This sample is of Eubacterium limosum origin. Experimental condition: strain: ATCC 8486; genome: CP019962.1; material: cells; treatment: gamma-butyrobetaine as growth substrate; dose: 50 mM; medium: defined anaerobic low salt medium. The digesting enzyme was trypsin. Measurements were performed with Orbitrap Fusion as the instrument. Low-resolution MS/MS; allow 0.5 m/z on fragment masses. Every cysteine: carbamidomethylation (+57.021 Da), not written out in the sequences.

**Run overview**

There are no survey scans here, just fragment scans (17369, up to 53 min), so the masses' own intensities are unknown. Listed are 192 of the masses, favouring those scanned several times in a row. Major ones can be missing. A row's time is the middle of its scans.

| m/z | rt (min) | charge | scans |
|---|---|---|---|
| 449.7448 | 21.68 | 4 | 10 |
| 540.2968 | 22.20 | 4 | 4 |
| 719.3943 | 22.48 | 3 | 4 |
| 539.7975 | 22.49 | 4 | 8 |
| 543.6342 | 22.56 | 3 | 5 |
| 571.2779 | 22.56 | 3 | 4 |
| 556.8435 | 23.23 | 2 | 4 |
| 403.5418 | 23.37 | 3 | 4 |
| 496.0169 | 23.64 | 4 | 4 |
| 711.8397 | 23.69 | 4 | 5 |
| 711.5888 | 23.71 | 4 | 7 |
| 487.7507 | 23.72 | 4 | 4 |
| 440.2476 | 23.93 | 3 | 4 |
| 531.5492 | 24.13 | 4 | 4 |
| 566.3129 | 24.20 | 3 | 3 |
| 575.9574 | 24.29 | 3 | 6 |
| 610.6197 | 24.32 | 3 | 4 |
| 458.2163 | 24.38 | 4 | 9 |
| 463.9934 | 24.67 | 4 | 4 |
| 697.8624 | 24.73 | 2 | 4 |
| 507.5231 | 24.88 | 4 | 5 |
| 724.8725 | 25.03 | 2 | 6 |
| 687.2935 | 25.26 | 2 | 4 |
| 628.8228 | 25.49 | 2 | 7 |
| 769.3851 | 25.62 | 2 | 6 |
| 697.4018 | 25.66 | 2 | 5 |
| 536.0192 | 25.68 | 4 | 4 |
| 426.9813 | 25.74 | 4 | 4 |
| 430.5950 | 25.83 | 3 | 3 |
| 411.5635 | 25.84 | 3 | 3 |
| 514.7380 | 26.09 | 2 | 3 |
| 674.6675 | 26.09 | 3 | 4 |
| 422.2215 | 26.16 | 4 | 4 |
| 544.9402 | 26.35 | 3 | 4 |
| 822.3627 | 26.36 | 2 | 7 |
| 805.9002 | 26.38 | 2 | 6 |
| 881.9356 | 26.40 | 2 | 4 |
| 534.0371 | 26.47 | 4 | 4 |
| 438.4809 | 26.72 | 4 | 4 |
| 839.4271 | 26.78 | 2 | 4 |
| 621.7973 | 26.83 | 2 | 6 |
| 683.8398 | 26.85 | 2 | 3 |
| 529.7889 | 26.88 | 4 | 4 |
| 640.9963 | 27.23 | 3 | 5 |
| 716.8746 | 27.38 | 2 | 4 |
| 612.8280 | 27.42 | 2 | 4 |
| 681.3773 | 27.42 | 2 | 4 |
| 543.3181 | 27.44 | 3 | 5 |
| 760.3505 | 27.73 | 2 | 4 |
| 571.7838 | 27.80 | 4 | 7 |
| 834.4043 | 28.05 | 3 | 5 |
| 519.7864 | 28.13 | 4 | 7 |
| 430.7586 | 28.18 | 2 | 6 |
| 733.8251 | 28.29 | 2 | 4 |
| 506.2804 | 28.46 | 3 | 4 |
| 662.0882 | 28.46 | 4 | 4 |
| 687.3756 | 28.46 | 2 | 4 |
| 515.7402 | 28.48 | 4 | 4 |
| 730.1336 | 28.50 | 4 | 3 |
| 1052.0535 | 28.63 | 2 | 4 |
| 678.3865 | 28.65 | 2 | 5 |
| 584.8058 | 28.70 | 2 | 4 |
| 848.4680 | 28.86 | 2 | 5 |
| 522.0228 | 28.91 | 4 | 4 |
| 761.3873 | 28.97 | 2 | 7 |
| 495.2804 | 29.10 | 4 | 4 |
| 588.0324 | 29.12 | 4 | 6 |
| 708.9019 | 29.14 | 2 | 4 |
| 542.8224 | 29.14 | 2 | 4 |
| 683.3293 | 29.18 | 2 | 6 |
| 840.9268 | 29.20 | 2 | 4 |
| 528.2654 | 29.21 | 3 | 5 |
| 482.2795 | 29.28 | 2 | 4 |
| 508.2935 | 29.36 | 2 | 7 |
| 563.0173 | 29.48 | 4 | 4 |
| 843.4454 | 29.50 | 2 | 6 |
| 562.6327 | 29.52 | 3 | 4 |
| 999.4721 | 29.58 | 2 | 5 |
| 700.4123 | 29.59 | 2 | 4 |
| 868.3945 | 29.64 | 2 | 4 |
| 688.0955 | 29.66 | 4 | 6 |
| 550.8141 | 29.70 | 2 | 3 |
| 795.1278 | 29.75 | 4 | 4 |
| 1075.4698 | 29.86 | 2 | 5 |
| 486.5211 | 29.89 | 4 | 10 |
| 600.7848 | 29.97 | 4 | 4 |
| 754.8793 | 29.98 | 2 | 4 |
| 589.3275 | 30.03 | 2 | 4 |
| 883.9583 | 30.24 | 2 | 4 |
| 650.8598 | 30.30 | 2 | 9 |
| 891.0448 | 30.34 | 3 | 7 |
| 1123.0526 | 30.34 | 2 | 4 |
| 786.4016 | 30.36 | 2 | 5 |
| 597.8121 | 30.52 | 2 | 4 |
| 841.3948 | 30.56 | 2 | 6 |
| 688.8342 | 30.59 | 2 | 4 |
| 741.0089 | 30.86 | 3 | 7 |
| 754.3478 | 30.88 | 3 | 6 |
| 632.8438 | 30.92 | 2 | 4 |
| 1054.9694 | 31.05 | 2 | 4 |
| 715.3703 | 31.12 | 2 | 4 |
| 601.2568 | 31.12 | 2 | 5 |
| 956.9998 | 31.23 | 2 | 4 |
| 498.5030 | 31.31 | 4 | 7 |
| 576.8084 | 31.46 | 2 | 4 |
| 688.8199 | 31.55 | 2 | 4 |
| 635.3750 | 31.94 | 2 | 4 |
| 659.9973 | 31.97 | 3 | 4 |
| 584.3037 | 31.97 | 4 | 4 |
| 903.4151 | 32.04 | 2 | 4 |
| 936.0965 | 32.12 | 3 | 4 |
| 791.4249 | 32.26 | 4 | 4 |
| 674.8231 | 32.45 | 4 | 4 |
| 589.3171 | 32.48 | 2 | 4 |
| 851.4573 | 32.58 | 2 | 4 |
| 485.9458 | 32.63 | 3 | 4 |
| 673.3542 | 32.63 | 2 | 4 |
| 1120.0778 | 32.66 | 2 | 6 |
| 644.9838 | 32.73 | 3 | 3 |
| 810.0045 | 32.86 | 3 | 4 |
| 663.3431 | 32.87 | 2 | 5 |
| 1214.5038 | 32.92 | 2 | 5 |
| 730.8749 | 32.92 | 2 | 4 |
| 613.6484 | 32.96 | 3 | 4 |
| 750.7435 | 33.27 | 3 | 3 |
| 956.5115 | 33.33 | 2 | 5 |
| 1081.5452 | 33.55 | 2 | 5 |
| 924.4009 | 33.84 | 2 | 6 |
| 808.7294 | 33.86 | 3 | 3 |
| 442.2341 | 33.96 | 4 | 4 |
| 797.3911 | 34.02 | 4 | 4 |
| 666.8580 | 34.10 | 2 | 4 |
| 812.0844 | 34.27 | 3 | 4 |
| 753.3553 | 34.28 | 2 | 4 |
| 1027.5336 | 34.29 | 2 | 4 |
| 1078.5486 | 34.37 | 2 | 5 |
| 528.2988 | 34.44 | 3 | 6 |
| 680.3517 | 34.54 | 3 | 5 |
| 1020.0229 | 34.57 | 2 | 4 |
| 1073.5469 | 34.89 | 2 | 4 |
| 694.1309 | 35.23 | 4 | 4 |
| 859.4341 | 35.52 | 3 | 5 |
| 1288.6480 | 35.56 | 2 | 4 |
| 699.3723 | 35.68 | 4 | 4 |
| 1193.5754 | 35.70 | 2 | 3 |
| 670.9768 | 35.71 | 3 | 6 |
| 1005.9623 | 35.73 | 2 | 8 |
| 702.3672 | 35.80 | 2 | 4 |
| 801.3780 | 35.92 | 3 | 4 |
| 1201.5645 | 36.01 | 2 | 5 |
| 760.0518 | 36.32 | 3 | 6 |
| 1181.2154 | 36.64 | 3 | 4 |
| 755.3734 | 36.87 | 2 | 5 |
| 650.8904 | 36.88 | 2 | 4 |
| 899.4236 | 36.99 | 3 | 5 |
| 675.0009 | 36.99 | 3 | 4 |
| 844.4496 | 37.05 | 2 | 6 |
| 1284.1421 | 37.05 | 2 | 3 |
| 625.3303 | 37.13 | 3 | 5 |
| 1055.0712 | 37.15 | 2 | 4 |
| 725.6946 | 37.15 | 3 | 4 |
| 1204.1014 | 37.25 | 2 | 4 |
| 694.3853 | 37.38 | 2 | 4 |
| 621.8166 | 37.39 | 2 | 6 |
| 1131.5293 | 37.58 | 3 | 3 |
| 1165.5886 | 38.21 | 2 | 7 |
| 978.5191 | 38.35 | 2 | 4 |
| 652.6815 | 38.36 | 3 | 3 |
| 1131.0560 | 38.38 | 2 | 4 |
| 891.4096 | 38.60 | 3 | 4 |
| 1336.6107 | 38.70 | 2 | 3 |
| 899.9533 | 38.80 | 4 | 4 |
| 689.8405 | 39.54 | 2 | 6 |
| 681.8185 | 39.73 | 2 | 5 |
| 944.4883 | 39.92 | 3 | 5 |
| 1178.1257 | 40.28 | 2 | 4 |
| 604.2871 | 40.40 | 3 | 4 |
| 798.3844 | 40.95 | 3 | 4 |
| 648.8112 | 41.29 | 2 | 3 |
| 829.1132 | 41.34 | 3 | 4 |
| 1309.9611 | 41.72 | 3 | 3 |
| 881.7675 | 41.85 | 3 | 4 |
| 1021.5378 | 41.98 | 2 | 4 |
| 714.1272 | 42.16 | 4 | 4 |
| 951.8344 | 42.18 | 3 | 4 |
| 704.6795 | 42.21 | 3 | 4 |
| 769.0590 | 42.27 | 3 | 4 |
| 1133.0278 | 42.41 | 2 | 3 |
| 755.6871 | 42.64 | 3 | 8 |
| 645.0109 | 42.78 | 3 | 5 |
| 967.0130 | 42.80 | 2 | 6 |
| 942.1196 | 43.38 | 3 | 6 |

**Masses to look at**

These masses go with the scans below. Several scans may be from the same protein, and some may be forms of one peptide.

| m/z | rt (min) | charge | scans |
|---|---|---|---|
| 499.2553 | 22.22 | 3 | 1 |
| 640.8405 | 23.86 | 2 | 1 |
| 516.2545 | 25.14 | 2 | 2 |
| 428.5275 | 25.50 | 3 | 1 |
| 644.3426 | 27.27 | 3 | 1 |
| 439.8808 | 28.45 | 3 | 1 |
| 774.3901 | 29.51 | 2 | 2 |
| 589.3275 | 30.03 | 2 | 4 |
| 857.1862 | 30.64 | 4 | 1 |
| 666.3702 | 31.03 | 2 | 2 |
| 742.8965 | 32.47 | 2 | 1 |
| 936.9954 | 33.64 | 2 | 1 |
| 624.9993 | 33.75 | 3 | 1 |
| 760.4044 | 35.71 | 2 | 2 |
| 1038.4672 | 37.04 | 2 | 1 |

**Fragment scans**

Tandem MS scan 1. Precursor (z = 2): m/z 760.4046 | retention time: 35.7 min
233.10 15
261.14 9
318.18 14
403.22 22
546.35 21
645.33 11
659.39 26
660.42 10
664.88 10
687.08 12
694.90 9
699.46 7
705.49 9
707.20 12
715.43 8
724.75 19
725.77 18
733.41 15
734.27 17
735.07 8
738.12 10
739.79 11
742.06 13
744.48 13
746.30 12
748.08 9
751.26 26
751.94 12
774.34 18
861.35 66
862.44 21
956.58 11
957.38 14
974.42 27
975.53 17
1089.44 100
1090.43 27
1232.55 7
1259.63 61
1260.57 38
Plausible peptides:
* FIGIDLSEDEIIR | 99%
Peak assignments:
y5 645.33
y6 +E 774.34
y7 +S 861.35
y8 +L 974.42
y9 +D 1089.44
y11 +GI 1259.63
y12(2+) +I 687.08
b2 +FI 261.14
b3 +G 318.18
b5 +ID 546.35
b6 +L 659.39
b7 +S 746.30
b11 1232.55
y8-17 957.38
a2 233.10
a4 403.22
p-18(2+) 751.26
b6 13C 660.42
y7 13C 862.44
y8 13C 975.53
y9 13C 1090.43
y11 13C 1260.57

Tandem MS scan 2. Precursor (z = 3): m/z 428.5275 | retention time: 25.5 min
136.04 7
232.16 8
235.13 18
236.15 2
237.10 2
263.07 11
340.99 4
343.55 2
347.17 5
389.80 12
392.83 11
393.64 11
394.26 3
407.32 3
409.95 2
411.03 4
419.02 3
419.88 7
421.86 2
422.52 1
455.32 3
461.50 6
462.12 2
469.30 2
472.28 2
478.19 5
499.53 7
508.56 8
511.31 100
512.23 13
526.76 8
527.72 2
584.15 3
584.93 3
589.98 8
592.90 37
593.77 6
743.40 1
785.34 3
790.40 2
Plausible peptides:
* VYVHCFMDGR | 99%
Peak assignments:
y2 +GR 232.16
y3 +D 347.17
y4 +M 478.19
y6 +CF 785.34
y8(2+) +VH 511.31
y9(2+) +Y 592.90
b2 +VY 263.07
b7(2+) 469.30
b8(2+) +D 526.76
a2 235.13
y9-18(3+) or y9-17(3+) 389.80
imm(Y) 136.04

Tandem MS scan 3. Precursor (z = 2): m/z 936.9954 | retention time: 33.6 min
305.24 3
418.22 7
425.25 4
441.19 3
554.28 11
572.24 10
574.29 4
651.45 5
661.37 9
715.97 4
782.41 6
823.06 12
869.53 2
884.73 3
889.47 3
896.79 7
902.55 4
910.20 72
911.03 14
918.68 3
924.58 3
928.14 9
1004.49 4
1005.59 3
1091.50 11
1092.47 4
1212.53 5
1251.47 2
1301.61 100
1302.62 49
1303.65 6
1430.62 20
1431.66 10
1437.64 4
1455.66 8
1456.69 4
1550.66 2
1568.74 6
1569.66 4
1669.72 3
Plausible peptides:
* VETIEPISDEVSGVITGK | 99%
Peak assignments:
y3 +TGK 305.24
y4 +I 418.22
y6 +GV 574.29
y7 +S 661.37
y9 +EV 889.47
y10 +D 1004.49
y11 +S 1091.50
y13 +PI 1301.61
y14 +E 1430.62
y14(2+) 715.97
y16(2+) +TI 823.06
b5 572.24
b7 +PI 782.41
b8 +S 869.53
b11 +DEV 1212.53
b14 +SGV 1455.66
b15 +I 1568.74
b16 +T 1669.72
b4-18 425.25
b5-18 554.28
b14-18 1437.64
b15-18 1550.66
p-18(2+) 928.14
y10 13C 1005.59
y11 13C 1092.47
y13 13C 1302.62
y14 13C 1431.66
b14 13C 1456.69
b15 13C 1569.66

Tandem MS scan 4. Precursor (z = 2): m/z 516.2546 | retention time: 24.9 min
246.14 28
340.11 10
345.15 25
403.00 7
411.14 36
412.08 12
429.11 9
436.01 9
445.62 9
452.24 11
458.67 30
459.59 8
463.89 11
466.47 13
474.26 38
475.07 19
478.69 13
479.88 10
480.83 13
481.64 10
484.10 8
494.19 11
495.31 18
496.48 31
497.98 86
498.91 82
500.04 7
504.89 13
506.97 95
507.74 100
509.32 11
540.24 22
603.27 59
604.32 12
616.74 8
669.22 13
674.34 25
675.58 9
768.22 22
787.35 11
Plausible peptides:
* EDLAEEVAR | 99%
Peak assignments:
y2 +AR 246.14
y3 +V 345.15
y4 +E 474.26
y5 +E 603.27
y6 +A 674.34
y7 +L 787.35
b4 429.11
b3-18 340.11
b4-18 411.14
b5-18 540.24
b6-18 669.22
p-18(2+) 506.97
b4-18 13C 412.08
y5 13C 604.32

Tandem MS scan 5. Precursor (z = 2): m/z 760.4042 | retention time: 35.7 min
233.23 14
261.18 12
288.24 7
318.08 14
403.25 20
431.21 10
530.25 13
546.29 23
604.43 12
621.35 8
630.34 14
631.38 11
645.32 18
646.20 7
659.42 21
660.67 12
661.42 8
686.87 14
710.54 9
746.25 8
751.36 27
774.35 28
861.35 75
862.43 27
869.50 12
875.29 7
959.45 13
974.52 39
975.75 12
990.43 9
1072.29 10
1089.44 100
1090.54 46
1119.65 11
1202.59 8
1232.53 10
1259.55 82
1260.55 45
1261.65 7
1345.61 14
Same precursor as scan 1 and at about the same time. Shared peaks include that scan's b11, y5, y6, y7, y8, y9, y11 and y12(2+).
Plausible peptides:
* FIGIDLSEDEIIR | 99%
Peak assignments:
y2 +IR 288.24
y4 +EI 530.25
y5 +D 645.32
y6 +E 774.35
y7 +S 861.35
y8 +L 974.52
y9 +D 1089.44
y10 +I 1202.59
y11 +G 1259.55
y11(2+) 630.34
y12(2+) +I 686.87
b2 +FI 261.18
b3 +G 318.08
b4 +I 431.21
b5 +D 546.29
b6 +L 659.42
b7 +S 746.25
b8 +E 875.29
b9 +D 990.43
b11 +EI 1232.53
b12 +I 1345.61
y11-18(2+) 621.35
a2 233.23
a4 403.25
p-18(2+) 751.36
y5 13C 646.20
y7 13C 862.43
y9 13C 1090.54
y11 13C 1260.55

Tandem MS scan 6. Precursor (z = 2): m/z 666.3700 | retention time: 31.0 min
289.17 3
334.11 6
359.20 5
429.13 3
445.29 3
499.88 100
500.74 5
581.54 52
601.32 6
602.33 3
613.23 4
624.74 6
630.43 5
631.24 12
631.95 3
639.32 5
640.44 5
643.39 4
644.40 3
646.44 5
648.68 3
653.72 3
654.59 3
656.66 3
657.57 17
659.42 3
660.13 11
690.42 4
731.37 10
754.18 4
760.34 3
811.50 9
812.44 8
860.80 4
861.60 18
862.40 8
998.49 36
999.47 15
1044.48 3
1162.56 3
Plausible peptides:
* GIYPGLAETAALR | 99%
Peak assignments:
y3 +ALR 359.20
y6 +ETA 660.13
y7 +A 731.37
y10 +PGL 998.49
y10(2+) 499.88
y11(2+) +Y 581.54
b3 +GIY 334.11
b6 +PGL 601.32
b11 1044.48
p-18(2+) 657.57
y10 13C 999.47

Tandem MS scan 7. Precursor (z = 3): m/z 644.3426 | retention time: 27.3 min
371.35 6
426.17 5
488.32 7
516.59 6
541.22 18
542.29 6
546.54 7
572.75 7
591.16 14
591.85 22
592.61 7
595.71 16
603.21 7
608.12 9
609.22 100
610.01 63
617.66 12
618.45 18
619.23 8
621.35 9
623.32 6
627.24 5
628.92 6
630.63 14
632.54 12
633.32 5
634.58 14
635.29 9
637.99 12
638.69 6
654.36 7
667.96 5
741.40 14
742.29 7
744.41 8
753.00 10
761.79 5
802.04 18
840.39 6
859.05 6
Plausible peptides:
* NTLVGHQLEVVSLN[+0.9840]HNR | 60%
* NTLVGHQLEVVSLNHN[+0.9840]R | 20%
The site of the modification is ambiguous.
Peak assignments (best match):
y3 +HNR 426.17
y4 +N[+0.9840] 541.22
y5 +L 654.36
y6 +S 741.40
y6(2+) 371.35
y7 +V 840.39
y10(2+) +LEV 591.16
y14(2+) 802.04
b10(2+) 546.54
b11(2+) +V 595.71
b12-18(2+) 630.63
y4 13C 542.29
y6 13C 742.29

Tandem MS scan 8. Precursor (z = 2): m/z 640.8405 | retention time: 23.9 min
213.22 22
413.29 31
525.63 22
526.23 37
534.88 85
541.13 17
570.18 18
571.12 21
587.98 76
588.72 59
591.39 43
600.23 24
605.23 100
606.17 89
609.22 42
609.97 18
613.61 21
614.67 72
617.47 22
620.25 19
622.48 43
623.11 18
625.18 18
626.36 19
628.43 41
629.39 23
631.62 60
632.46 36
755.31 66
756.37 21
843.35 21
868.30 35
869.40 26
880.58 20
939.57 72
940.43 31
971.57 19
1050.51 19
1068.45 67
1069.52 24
Plausible peptides:
* VLEAIDSDKYK | 99%
Peak assignments:
y6 755.31
y7 +I 868.30
y8 +A 939.57
y9 +E 1068.45
y9(2+) 534.88
y10(2+) +L 591.39
b2 +VL 213.22
b4 +EA 413.29
b5 +I 526.23
b8 +DSD 843.35
b9 +K 971.57
y9-18 1050.51
b6-18 or y5-17 623.11
p-18(2+) 631.62
y6 13C 756.37
y8 13C 940.43
y9 13C 1069.52

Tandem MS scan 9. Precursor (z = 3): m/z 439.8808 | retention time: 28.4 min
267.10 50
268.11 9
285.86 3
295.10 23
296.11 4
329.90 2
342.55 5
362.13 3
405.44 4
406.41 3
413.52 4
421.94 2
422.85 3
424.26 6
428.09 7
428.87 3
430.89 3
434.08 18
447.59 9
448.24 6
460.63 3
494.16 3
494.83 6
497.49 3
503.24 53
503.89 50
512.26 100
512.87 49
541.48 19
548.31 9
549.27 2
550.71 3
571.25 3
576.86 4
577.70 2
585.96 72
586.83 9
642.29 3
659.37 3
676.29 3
Plausible peptides:
* FFEFAQTYHK | 99%
Peak assignments:
y4 548.31
y5 +Q 676.29
y8(2+) +EFA 512.26
y9(2+) +F 585.96
b2 +FF 295.10
b3 +E 424.26
b4 +F 571.25
b5 +A 642.29
a2 267.10
y7(2+) or y3 447.59
p-18(3+) 434.08
y4 13C 549.27

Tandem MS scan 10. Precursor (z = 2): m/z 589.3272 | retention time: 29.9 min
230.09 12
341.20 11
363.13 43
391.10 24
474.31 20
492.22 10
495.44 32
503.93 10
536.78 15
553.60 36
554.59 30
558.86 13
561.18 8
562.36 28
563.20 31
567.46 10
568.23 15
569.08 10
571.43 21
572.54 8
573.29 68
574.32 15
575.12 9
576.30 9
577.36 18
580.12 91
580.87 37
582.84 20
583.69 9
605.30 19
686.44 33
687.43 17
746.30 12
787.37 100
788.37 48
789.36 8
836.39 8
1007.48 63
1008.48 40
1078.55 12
Plausible peptides:
* VAGYTLPDLTK | 99%
Peak assignments:
y5 573.29
y6 +L 686.44
y7 +T 787.37
y9 +GY 1007.48
y10 +A 1078.55
b4 391.10
b5 +T 492.22
b6 +L 605.30
y2-18 230.09
a4 363.13
p-18(2+) 580.12
y5 13C 574.32
y6 13C 687.43
y7 13C 788.37
y9 13C 1008.48

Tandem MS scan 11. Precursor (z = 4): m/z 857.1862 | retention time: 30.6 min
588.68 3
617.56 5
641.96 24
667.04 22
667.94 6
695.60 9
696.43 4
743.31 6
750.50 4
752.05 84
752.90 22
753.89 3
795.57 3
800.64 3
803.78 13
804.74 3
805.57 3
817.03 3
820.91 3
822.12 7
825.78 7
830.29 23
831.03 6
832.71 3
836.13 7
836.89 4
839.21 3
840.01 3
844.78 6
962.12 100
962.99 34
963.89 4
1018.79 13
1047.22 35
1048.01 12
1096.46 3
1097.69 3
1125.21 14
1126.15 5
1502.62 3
Plausible peptides:
* YPHTHIVASGLGVGLPEGQMGNSEVGHLNLGAGR with an M+1 precursor | 60%
Peak assignments:
y19(2+) 962.12
y19(3+) 641.96
y20(2+) +L 1018.79
y21(2+) +G 1047.22
y22(2+) +V 1096.46
y23(2+) +G 1125.21
y23(3+) 750.50
b12(2+) 617.56
b13(2+) +V 667.04
b14(2+) +G 695.60
b15 +L 1502.62
b15(2+) 752.05
b16(2+) +P 800.64
y17-18(2+) 840.01
b7-18 or y26-18(3+) 830.29

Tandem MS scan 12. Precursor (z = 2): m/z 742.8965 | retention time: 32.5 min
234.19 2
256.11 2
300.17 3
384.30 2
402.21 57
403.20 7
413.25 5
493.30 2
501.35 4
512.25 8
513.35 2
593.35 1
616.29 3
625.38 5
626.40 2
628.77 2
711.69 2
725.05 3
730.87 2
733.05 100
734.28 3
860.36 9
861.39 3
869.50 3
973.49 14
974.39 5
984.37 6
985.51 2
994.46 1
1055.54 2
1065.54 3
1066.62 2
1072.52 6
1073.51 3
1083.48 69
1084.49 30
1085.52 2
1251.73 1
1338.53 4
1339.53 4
Plausible peptides:
* DIALVLDEDVPASK | 99%
Peak assignments:
y2 +SK 234.19
y4 +PA 402.21
y5 +V 501.35
y6 +D 616.29
y8 +DE 860.36
y9 +L 973.49
y10 +V 1072.52
y12(2+) +AL 628.77
b3 +DIA 300.17
b4 +L 413.25
b5 +V 512.25
b6 +L 625.38
b8 +DE 869.50
b9 +D 984.37
b10 +V 1083.48
b13 +PAS 1338.53
b10-18 1065.54
y4 13C 403.20
b5 13C 513.35
b6 13C 626.40
y8 13C 861.39
y9 13C 974.39
b9 13C 985.51
b10-18 13C 1066.62
y10 13C 1073.51
b10 13C 1084.49
b13 13C 1339.53

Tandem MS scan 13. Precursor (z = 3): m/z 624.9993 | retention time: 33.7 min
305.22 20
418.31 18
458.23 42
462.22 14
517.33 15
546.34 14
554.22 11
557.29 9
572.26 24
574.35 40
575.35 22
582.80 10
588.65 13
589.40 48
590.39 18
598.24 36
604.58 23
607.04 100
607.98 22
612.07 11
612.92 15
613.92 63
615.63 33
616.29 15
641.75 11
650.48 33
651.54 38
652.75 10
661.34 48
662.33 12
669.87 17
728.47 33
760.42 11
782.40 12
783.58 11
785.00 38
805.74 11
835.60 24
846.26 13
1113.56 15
The same neutral mass as scan 3, at another charge and at about the same time. The peaks in common include that scan's b5, b7, y3, y4, y6 and y7.
Plausible peptides:
* VETIEPISDEVSGVITGK | 90%
Peak assignments:
y3 +TGK 305.22
y4 +I 418.31
y5 +V 517.33
y6 +G 574.35
y7 +S 661.34
y8 +V 760.42
y11(2+) +SDE 546.34
y13(2+) +PI 651.54
b5 572.26
b7 +PI 782.40
b10 +SDE 1113.56
b11(2+) +V 607.04
b12(2+) +S 650.48
b14(2+) +GV 728.47
b15(2+) +I 785.00
b16(2+) +T 835.60
b5-18 554.22
b13-18(2+) 669.87
b10(2+) or y6-17 557.29
y7 13C 662.33

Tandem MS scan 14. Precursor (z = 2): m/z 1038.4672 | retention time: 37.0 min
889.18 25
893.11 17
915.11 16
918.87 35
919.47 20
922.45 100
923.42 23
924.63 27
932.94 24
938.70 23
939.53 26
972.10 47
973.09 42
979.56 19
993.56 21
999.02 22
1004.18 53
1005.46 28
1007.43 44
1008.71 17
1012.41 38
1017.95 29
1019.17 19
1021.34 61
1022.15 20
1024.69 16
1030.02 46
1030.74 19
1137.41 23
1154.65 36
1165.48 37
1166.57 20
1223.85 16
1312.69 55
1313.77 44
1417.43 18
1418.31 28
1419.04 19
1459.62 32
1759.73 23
Plausible peptides:
* SIEDGDFFENPVFM[+15.9949]DGIK | 90%
Peak assignments:
y8 922.45
y10 +EN 1165.48
y11 +F 1312.69
y12 +F 1459.62
y16(2+) 938.70
b10 1154.65
b15 1759.73
b10-17 1137.41
y8 13C 923.42
y10 13C 1166.57
y11 13C 1313.77

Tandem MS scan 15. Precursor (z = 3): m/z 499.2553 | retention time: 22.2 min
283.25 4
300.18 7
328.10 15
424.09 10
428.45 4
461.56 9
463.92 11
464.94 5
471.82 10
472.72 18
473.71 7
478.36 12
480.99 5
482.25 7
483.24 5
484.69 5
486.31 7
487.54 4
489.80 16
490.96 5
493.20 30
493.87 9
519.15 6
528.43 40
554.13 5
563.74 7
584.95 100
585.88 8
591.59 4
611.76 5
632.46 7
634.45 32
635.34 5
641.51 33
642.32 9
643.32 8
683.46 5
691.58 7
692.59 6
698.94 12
Plausible peptides:
* GGNVILTADHGNAEK | 99%
Peak assignments:
y9(2+) 471.82
y10(2+) +L 528.43
y11(2+) +I 584.95
y12(2+) +V 634.45
y13(2+) +N 691.58
b10(2+) 489.80
b5-17 424.09
b4 or b7(2+) 328.10
p-18(3+) 493.20

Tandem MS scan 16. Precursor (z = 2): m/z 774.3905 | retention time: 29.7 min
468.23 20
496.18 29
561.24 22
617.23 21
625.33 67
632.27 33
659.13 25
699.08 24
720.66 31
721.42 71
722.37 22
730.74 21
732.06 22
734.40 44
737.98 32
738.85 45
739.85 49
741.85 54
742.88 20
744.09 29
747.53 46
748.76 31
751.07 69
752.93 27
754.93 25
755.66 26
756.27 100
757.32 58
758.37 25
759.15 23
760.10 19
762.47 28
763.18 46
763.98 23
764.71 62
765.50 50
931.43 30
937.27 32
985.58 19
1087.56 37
Plausible peptides:
* M[+15.9949]AEIGVGEIATVEGR | 90%
Peak assignments:
y5 561.24
y6 +A 632.27
y9 +GEI 931.43
y11 +GV 1087.56
b6 617.23

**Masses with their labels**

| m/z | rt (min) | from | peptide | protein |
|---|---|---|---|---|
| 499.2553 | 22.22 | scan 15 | GGNVILTADHGNAEK | gpmI |
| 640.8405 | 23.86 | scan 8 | VLEAIDSDKYK | gpmI |
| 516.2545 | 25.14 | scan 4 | EDLAEEVAR | pheT |
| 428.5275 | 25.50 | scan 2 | VYVHCFMDGR | gpmI |
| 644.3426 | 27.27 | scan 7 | NTLVGHQLEVVSLN[+0.9840]HNR (uncertain) | pheT, if the peptide is right |
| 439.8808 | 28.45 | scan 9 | FFEFAQTYHK | pheT |
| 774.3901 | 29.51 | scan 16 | M[+15.9949]AEIGVGEIATVEGR | gpmI |
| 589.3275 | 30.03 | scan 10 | VAGYTLPDLTK | mtpB |
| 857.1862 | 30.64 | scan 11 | YPHTHIVASGLGVGLPEGQMGNSEVGHLNLGAGR with an M+1 precursor (uncertain) | gpmI, if the peptide is right |
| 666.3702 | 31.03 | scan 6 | GIYPGLAETAALR | pheT |
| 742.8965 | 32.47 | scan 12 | DIALVLDEDVPASK | pheT |
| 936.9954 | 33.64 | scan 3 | VETIEPISDEVSGVITGK | pheT |
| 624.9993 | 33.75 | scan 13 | VETIEPISDEVSGVITGK | pheT |
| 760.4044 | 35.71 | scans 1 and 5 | FIGIDLSEDEIIR | pheT |
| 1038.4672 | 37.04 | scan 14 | SIEDGDFFENPVFM[+15.9949]DGIK | gpmI |

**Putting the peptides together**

- Scans 1, 3, 4, 5, 6, 9, 12 and 13: 6 peptides of Phenylalanine--tRNA ligase beta subunit (pheT, A0AAC9W4F7). These scans cover residues 32-49, 371-383, 423-435, 467-475, 579-588 and 708-721 of its 794 residues. Scan 7 may belong here too.
- Scans 2, 8, 14, 15 and 16: 5 peptides of 2,3-bisphosphoglycerate-independent phosphoglycerate mutase (gpmI, A0AAC9QRA7). These scans cover residues 85-102, 144-153, 171-185, 380-390 and 433-447 of its 510 residues. Scan 11 may belong here too.